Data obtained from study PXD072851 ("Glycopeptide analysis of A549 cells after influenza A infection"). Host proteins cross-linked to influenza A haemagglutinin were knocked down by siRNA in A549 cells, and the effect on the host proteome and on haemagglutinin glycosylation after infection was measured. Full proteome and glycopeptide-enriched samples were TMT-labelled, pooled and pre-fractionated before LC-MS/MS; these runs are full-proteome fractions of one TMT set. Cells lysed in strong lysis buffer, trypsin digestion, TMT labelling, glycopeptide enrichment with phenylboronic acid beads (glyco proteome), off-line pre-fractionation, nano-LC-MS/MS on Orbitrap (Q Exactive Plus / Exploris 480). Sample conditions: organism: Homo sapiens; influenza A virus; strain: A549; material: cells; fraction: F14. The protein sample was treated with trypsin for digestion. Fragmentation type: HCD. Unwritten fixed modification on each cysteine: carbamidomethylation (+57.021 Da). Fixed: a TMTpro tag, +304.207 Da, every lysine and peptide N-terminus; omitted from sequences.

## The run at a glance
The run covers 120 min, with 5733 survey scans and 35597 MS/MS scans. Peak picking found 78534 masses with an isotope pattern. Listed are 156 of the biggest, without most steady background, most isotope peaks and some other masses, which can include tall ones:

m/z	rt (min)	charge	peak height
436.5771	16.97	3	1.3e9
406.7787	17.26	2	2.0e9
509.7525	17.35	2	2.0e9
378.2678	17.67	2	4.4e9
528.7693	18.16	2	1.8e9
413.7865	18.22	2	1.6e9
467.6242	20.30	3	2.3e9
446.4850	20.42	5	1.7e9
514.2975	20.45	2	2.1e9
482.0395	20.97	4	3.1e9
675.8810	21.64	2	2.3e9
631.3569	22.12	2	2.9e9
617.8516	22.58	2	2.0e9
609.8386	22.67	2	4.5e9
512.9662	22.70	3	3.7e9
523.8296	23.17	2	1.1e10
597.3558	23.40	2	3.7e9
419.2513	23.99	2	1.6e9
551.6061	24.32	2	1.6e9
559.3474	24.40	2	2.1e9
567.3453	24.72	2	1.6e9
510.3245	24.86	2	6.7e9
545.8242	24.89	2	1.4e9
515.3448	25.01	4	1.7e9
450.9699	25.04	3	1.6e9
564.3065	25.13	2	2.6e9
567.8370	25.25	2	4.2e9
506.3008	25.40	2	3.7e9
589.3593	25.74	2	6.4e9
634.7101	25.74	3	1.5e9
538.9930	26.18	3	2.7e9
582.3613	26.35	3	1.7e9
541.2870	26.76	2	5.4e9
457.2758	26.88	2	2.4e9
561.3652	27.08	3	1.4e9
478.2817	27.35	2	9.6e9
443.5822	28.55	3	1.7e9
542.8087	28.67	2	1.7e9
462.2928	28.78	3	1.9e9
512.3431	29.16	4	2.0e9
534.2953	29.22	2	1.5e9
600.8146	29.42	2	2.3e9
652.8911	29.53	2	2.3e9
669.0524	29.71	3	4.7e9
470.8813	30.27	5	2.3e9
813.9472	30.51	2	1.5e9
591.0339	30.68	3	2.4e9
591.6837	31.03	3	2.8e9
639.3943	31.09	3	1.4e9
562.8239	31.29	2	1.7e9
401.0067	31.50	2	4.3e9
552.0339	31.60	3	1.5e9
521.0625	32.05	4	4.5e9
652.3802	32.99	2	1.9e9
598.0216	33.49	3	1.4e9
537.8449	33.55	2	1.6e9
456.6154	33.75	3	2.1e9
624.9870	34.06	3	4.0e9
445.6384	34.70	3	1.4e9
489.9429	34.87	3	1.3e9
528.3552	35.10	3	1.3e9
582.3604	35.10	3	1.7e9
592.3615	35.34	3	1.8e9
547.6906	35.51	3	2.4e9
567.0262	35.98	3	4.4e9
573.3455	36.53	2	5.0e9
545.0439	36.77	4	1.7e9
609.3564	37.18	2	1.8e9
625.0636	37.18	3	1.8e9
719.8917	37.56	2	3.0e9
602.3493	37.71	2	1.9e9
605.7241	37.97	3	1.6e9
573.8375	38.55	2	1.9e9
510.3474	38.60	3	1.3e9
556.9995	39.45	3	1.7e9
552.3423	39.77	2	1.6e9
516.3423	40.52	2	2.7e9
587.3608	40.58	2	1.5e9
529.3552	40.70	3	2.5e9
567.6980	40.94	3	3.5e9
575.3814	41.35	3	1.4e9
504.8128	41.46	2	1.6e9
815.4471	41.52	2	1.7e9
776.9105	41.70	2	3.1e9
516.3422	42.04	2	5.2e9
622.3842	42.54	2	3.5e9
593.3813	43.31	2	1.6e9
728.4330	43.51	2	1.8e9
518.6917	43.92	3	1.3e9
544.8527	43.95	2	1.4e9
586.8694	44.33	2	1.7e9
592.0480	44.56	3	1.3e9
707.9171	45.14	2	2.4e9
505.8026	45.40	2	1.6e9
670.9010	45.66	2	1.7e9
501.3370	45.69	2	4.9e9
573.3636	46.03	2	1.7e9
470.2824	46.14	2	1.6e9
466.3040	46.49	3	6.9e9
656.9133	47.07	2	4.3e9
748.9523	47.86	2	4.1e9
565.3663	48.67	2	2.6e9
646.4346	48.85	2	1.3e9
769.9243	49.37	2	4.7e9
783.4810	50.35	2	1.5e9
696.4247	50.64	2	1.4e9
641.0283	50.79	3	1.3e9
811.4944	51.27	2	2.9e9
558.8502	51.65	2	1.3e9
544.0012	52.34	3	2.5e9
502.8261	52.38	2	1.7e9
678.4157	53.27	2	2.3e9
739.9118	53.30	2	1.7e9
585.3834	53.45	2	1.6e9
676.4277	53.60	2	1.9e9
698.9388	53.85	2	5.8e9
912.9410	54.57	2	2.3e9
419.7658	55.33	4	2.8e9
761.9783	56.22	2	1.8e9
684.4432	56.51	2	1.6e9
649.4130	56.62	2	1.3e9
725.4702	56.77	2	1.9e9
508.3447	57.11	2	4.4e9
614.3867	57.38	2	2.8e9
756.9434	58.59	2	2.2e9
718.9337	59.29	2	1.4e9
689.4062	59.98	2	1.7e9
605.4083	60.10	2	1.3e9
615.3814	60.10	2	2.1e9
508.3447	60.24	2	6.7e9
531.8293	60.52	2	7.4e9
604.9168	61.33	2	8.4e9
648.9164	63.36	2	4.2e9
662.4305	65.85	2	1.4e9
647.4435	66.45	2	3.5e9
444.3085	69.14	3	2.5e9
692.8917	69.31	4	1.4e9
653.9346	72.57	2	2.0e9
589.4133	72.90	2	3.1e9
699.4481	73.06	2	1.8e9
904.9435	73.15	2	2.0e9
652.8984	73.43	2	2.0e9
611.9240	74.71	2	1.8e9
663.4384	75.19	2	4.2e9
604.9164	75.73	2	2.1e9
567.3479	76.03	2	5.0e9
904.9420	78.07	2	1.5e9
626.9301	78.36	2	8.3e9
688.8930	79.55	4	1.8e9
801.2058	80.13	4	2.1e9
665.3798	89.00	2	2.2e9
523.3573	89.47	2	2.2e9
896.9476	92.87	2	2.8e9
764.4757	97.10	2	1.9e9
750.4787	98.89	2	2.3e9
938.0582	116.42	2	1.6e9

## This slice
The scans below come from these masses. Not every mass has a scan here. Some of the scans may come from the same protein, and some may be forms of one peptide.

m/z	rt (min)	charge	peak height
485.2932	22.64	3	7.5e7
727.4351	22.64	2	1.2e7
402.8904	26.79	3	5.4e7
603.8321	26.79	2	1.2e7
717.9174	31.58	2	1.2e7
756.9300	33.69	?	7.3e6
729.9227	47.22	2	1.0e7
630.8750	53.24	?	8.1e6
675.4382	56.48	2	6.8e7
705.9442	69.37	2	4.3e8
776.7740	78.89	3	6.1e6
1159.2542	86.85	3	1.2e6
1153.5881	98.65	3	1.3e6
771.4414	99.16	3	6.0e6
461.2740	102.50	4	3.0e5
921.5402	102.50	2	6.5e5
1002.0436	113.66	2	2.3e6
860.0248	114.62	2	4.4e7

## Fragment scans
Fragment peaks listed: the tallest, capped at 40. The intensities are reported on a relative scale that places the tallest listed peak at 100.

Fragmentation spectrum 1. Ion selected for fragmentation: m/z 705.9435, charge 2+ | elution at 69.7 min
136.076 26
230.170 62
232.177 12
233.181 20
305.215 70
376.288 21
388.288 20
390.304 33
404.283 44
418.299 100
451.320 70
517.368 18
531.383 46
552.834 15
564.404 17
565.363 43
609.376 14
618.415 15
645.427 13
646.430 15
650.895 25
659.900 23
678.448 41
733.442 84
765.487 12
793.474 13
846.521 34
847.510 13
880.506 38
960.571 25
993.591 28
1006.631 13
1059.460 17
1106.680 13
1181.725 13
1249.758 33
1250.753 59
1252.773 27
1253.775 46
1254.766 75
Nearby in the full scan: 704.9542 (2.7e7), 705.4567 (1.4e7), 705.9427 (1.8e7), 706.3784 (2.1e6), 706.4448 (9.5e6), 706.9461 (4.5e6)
Ion assignments: {"y1": 451.320, "y2": 565.363, "y3": 678.448, "y4": 793.474, "y5": 880.506, "y6": 993.591, "b1": 418.299, "b2": 531.383, "b3": 618.415, "b4": 733.442, "b5": 846.521, "b6": 960.571, "a1": 390.304, "whole tag": 305.215}
Likeliest peptide: LISDINK
Match probability: 99%
Other candidates: none
Source protein: Spectrin beta chain, non-erythrocytic 1 (SPTBN1, Q01082) (or a close relative)

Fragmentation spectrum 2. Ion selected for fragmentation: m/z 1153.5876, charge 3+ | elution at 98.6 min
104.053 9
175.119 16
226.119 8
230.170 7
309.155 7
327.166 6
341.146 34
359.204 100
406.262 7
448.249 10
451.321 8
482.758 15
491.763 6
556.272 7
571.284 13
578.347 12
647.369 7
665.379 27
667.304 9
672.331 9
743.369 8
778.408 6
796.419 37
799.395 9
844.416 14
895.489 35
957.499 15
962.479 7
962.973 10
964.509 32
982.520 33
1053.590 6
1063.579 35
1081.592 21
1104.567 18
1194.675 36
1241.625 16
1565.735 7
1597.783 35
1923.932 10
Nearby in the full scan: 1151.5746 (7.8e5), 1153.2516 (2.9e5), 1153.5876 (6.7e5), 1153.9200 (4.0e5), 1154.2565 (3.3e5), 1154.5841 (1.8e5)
Ion assignments: {"y1": 175.119, "y3": 359.204, "y5": 571.284, "y6": 672.331, "y7": 743.369, "y8": 844.416, "y9": 957.499, "y10": 1104.567, "y11": 1241.625, "y14": 1597.783, "y14 2+": 799.395, "y17": 1923.932, "y17 2+": 962.479, "b1": 406.262, "b3": 578.347, "b4": 665.379, "b5": 796.419, "b6": 895.489, "b7": 982.520, "b8": 1081.592, "b9": 1194.675, "b4-H2O": 647.369, "b5-H2O": 778.408, "b7-H2O": 964.509, "b8-H2O": 1063.579, "a8": 1053.590, "internal-PQ": 226.119, "internal-PTQ-H2O": 309.155, "internal-PTQ": 327.166, "internal-PQD": 341.146, "internal-PQDPTQ": 667.304, "imm M": 104.053, "y17 2+ isotope": 962.973}
Likeliest peptide: TTASMVSVLPQDPTQPCVHFLTATPDPSR isolated at M+1
Match probability: 98%
Other candidates: none
Source protein: Secernin-2 (SCRN2, Q96FV2)

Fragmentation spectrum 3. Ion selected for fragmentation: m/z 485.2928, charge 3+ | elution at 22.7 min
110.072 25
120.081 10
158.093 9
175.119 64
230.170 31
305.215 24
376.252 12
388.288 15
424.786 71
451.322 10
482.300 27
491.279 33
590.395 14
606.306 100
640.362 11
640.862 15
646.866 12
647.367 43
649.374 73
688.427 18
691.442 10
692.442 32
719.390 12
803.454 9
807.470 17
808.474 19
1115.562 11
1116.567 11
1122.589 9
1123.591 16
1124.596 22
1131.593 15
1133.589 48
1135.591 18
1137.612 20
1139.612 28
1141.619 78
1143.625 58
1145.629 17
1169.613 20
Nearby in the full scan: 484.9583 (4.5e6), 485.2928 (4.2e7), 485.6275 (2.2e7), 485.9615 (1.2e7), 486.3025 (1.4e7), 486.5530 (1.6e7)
Ion assignments: {"y1": 175.119, "y4 2+": 424.786, "y5 2+": 482.300, "b1": 376.252, "b2": 491.279, "b3": 606.306, "b4": 719.390, "y1-NH3": 158.093, "y2-NH3": 590.395, "whole tag": 305.215}
Likeliest peptide: ADDIQKR
Match probability: 90%
Other candidates: ADDLQKR 10%
These differ only by I and L, which have the same mass.
Source protein: Spectrin beta chain, non-erythrocytic 1 (SPTBN1, Q01082) (or a close relative)

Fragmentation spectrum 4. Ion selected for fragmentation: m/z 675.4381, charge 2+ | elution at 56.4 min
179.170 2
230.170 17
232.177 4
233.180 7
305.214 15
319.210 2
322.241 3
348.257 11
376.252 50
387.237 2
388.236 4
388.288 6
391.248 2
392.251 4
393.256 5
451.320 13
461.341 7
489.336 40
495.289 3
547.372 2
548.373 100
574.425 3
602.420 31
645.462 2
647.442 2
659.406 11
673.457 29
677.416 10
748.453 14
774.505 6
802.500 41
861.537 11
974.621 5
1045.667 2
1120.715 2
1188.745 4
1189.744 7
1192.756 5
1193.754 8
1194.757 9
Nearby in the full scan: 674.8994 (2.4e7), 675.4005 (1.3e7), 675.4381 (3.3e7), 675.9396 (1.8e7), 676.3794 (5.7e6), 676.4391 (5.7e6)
Ion assignments: {"y1": 451.320, "y2": 548.373, "y3": 677.416, "y4": 748.453, "y5": 861.537, "y6": 974.621, "b1": 376.252, "b2": 489.336, "b3": 602.420, "b4": 673.457, "b5": 802.500, "y3-H2O": 659.406, "a1": 348.257, "a2": 461.341, "a3": 574.425, "a4": 645.462, "a5": 774.505, "whole tag": 305.214}
Likeliest peptide: AILAEPK
Match probability: 99%
Other candidates: none
Source protein: RNA-binding protein 45 (RBM45, Q8IUH3)

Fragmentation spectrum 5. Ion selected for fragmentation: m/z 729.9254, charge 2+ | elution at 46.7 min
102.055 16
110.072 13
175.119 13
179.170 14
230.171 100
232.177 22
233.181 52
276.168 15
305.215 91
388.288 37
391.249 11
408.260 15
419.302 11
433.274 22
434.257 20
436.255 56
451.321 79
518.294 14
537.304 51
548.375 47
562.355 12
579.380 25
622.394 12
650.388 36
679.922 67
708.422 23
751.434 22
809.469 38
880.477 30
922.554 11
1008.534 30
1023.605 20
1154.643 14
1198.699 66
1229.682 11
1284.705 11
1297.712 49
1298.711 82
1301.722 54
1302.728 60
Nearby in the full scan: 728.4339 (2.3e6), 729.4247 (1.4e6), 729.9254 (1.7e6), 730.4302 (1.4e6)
Ion assignments: {"y1": 451.321, "y2": 579.380, "y3": 708.422, "y4": 809.469, "y5": 922.554, "y6": 1023.605, "b1": 436.255, "b2": 537.304, "b3": 650.388, "b4": 751.434, "b5": 880.477, "b6": 1008.534, "y2-NH3": 562.355, "a1": 408.260, "a3": 622.394, "imm E": 102.055, "whole tag": 305.215}
Likeliest peptide: MTITEQK
Match probability: 99%
Other candidates: none
Source protein: ATP-binding cassette sub-family D member 3 (ABCD3, P28288)

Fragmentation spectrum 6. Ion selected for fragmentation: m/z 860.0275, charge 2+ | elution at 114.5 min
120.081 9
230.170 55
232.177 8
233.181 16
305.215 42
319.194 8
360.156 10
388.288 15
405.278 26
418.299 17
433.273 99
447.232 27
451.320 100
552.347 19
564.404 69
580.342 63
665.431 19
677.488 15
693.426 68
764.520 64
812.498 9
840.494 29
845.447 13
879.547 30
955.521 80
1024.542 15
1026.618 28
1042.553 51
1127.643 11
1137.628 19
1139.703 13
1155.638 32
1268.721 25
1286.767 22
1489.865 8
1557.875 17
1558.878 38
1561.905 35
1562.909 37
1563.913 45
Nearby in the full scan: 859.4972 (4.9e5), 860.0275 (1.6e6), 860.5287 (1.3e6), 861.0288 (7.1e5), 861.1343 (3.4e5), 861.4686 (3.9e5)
Ion assignments: {"y1": 451.320, "y2": 564.404, "y3": 677.488, "y4": 764.520, "y5": 879.547, "y6": 1026.618, "y7": 1139.703, "y8": 1286.767, "b1": 433.273, "b2": 580.342, "b3": 693.426, "b4": 840.494, "b5": 955.521, "b6": 1042.553, "b7": 1155.638, "b8": 1268.721, "b6-H2O": 1024.542, "b7-H2O": 1137.628, "a1": 405.278, "a2": 552.347, "a3": 665.431, "a4": 812.498, "a7": 1127.643, "imm F": 120.081, "whole tag": 305.215}
Likeliest peptide: QFLFDSILK
Match probability: 90%
Other candidates: none
Source protein: Transcription elongation factor, mitochondrial (TEFM, Q96QE5)

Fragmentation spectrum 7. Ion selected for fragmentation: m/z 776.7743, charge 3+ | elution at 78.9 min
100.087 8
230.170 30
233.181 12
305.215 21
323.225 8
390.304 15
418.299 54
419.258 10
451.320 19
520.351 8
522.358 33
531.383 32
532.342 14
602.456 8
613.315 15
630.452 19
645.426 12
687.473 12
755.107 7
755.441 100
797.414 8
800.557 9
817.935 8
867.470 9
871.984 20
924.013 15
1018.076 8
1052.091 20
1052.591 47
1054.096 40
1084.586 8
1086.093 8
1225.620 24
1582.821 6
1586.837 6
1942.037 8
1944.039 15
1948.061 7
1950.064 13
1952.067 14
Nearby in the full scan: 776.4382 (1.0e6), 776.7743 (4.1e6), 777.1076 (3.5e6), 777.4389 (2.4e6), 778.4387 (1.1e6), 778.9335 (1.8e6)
Ion assignments: {"y1": 451.320, "y2": 522.358, "y4": 797.414, "y8": 1225.620, "y8 2+": 613.315, "b1": 418.299, "b2": 531.383, "b3": 630.452, "b4": 687.473, "b5": 800.557, "a1": 390.304, "a3": 602.456, "parent-CH4SO 3+": 755.441, "whole tag": 305.215}
Likeliest peptide: LIVGLM[Oxidation]RPPAYCDAK
Match probability: 99%
Other candidates: none
Source protein: Annexin A6 (ANXA6, P08133)

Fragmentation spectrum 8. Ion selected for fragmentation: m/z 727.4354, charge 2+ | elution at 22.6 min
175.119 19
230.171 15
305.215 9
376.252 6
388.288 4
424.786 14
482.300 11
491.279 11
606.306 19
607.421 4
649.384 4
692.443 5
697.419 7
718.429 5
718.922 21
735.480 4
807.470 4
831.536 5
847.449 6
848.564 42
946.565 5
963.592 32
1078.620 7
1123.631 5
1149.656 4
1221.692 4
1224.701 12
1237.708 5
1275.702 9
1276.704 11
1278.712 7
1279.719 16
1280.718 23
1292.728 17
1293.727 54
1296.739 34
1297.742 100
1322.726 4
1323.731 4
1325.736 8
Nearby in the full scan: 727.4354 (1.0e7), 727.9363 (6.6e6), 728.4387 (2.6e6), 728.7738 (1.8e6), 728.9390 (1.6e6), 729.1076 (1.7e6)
The same neutral mass as scan 3, in a different charge state and at about the same time. Shared peaks include scan 3's b1, b2, b3, y1, y4 2+ and y5 2+.
Ion assignments: {"y1": 175.119, "y2": 607.421, "y3": 735.480, "y4": 848.564, "y4 2+": 424.786, "y5": 963.592, "y5 2+": 482.300, "y6": 1078.620, "b1": 376.252, "b2": 491.279, "b3": 606.306, "b5": 847.449, "y4-NH3": 831.536, "y5-NH3": 946.565, "parent-H2O 2+": 718.429, "parent-NH3 2+": 718.922, "whole tag": 305.215}
Likeliest peptide: ADDIQKR
Match probability: 90%
Other candidates: ADDLQKR 10%
These differ only by I and L, which have the same mass.
Source protein: Spectrin beta chain, non-erythrocytic 1 (SPTBN1, Q01082) (or a close relative)

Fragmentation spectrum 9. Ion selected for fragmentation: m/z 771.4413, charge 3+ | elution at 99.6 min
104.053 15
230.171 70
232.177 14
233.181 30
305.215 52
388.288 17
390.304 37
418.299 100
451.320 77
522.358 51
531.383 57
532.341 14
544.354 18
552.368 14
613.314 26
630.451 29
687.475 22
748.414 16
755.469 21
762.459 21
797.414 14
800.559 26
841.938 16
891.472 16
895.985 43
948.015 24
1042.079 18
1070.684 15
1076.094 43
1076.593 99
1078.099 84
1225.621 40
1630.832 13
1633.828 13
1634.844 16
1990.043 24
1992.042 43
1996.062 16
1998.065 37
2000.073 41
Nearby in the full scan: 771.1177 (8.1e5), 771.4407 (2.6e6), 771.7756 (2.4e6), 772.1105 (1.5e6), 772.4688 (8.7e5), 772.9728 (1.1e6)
Against scan 7, the neutral mass is about 16.00 Da lighter. The peaks in common include scan 7's b3, b4, b5, y1, y2, y4, y8 and y8 2+.
Ion assignments: {"y1": 451.320, "y2": 522.358, "y4": 797.414, "y8": 1225.621, "y8 2+": 613.314, "y12 2+": 841.938, "y13 2+": 891.472, "y14 2+": 948.015, "b1": 418.299, "b2": 531.383, "b3": 630.451, "b4": 687.475, "b5": 800.559, "b7 2+": 544.354, "b13 2+": 895.985, "a1": 390.304, "imm M": 104.053, "whole tag": 305.215}
Likeliest peptide: LIVGLMRPPAYCDAK
Match probability: 99%
Other candidates: none
Source protein: Annexin A6 (ANXA6, P08133)

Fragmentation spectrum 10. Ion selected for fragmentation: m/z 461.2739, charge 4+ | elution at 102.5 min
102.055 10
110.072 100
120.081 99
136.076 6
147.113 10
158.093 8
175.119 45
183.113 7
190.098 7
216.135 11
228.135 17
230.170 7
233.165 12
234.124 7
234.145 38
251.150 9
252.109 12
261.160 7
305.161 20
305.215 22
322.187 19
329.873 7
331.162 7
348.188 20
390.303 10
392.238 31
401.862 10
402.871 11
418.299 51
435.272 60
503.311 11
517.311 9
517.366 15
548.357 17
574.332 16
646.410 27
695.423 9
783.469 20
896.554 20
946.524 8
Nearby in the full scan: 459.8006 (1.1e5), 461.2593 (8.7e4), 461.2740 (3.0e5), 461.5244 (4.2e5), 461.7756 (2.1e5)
Ion assignments: {"y1": 175.119, "y2": 322.187, "y3": 435.272, "y4": 548.357, "y5": 695.423, "y7": 946.524, "b1": 418.299, "b2": 517.366, "b3": 646.410, "b4": 783.469, "b4 2+": 392.238, "b5": 896.554, "b6 2+": 517.311, "b7 2+": 574.332, "y1-NH3": 158.093, "y2-NH3": 305.161, "a1": 390.303, "internal-FI-CO": 233.165, "internal-HL": 251.150, "internal-HN": 252.109, "internal-FI": 261.160, "imm E": 102.055, "imm H": 110.072, "imm F": 120.081, "whole tag": 305.215}
Likeliest peptide: LVEHLHNFILFR
Match probability: 99%
Other candidates: none
Source protein: ATP-binding cassette sub-family D member 3 (ABCD3, P28288)

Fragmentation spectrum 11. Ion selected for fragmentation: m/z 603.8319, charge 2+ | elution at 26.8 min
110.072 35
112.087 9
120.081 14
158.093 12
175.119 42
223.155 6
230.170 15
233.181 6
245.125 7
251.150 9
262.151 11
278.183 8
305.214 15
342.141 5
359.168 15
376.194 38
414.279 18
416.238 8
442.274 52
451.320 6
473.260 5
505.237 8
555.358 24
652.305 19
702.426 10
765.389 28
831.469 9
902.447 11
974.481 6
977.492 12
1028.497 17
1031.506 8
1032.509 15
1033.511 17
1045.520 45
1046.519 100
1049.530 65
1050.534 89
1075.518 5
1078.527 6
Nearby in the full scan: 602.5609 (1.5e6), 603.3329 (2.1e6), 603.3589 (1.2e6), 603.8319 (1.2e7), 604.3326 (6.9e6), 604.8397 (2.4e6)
Ion assignments: {"y1": 175.119, "y2": 262.151, "y3": 376.194, "y4": 505.237, "y5": 652.305, "y6": 765.389, "b1": 442.274, "b2": 555.358, "b3": 702.426, "b4": 831.469, "b4 2+": 416.238, "b5 2+": 473.260, "y1-NH3": 158.093, "y2-NH3": 245.125, "y3-NH3": 359.168, "a1": 414.279, "imm H": 110.072, "imm R-NH3": 112.087, "imm F": 120.081, "whole tag": 305.214}
Likeliest peptide: HLFENSR
Match probability: 99%
Other candidates: none
Source protein: Outer mitochondrial transmembrane helix translocase (ATAD1, Q8NBU5)

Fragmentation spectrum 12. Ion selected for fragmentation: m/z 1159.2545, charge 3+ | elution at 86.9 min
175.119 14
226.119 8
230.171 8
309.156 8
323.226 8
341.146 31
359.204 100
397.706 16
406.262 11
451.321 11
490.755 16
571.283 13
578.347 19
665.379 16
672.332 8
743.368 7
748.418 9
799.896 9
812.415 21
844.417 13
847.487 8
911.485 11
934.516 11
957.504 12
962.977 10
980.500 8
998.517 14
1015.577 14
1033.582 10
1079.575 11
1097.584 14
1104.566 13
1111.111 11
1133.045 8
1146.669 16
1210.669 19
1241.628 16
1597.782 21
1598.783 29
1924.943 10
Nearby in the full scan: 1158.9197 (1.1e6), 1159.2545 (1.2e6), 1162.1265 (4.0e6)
Ion assignments: {"y1": 175.119, "y3": 359.204, "y5": 571.283, "y6": 672.332, "y7": 743.368, "y8": 844.417, "y9": 957.504, "y10": 1104.566, "y11": 1241.628, "y14": 1597.782, "y20 2+": 1133.045, "b1": 406.262, "b3": 578.347, "b4": 665.379, "b5": 812.415, "b6": 911.485, "b7": 998.517, "b8": 1097.584, "b9": 1210.669, "b5-CH4SO": 748.418, "b6-CH4SO": 847.487, "b7-CH4SO": 934.516, "b7-H2O": 980.500, "b8-CH4SO": 1033.582, "b8-H2O": 1079.575, "b9-CH4SO": 1146.669, "b27-NH3 2+": 1598.783, "internal-PQ": 226.119, "internal-PQD": 341.146}
Likeliest peptide: TTASM[Oxidation]VSVLPQDPTQ[Deamidated]PCVHFLTATPDPSR isolated at M+1
Match probability: 55%
Other candidates: TTASM[Oxidation]VSVLPQDPTQPCVHFLTATPDPSR isolated at M+2 35%
Deamidation and a 13C precursor both add about 1 Da.
Source protein: Secernin-2 (SCRN2, Q96FV2)

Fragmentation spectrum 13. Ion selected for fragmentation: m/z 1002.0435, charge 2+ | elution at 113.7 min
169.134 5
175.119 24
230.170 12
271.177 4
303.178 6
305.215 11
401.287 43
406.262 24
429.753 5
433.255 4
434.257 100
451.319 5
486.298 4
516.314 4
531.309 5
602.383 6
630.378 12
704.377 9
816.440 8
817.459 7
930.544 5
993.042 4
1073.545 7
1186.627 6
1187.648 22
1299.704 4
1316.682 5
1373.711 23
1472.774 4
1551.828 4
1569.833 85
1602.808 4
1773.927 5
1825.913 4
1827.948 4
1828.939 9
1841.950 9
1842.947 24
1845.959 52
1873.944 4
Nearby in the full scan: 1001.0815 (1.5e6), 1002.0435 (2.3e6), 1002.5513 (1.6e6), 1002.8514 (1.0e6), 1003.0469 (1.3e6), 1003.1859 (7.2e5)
Ion assignments: {"y1": 175.119, "y3": 401.287, "y4": 516.314, "y6": 704.377, "y7": 817.459, "y8": 930.544, "y11": 1187.648, "y12": 1316.682, "y13": 1373.711, "y14": 1472.774, "y15": 1569.833, "b1": 434.257, "b2": 531.309, "b3": 630.378, "b5": 816.440, "b8": 1073.545, "b9": 1186.627, "b10": 1299.704, "b13": 1602.808, "y2-NH3": 271.177, "y15-H2O": 1551.828, "a1": 406.262, "a3": 602.383, "parent-H2O 2+": 993.042, "whole tag": 305.215}
Likeliest peptide: EPVGEGEALLGMDLLR
Match probability: 99%
Other candidates: none
Source protein: Secernin-2 (SCRN2, Q96FV2)

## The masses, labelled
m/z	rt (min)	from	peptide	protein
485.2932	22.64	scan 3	ADDIQKR	SPTBN1 (or a close relative)
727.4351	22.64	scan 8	ADDIQKR	SPTBN1 (or a close relative)
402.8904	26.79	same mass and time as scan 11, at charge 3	HLFENSR	ATAD1
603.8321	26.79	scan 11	HLFENSR	ATAD1
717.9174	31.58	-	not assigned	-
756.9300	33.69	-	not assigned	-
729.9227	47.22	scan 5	MTITEQK	ABCD3
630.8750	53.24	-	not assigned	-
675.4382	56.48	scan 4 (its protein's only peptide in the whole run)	AILAEPK	RBM45 (rests on one peptide)
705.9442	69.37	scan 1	LISDINK	SPTBN1 (or a close relative)
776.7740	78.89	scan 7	LIVGLM[Oxidation]RPPAYCDAK	ANXA6
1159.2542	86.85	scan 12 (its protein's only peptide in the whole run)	TTASM[Oxidation]VSVLPQDPTQ[Deamidated]PCVHFLTATPDPSR isolated at M+1 (uncertain)	SCRN2 (rests on one peptide)
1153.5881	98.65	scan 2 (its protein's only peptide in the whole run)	TTASMVSVLPQDPTQPCVHFLTATPDPSR isolated at M+1	SCRN2 (rests on one peptide)
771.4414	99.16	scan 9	LIVGLMRPPAYCDAK	ANXA6
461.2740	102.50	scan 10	LVEHLHNFILFR	ABCD3
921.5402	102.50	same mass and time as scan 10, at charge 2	LVEHLHNFILFR	ABCD3
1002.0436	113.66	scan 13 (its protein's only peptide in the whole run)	EPVGEGEALLGMDLLR	SCRN2 (rests on one peptide)
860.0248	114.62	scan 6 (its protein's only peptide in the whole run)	QFLFDSILK	TEFM (rests on one peptide)

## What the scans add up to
- Scans 1, 3 and 8: 2 peptides of Spectrin beta chain, non-erythrocytic 1 (SPTBN1, Q01082). These scans cover residues 388-394 and 1879-1885 of its 2364 residues. Each could also come from a close relative.
- Scans 2, 12 and 13: 2 peptides of Secernin-2 (SCRN2, Q96FV2). These scans cover residues 104-119 and 285-313 of its 425 residues.
- Scans 5 and 10: 2 peptides of ATP-binding cassette sub-family D member 3 (ABCD3, P28288). These scans cover residues 254-260 and 299-310 of its 659 residues.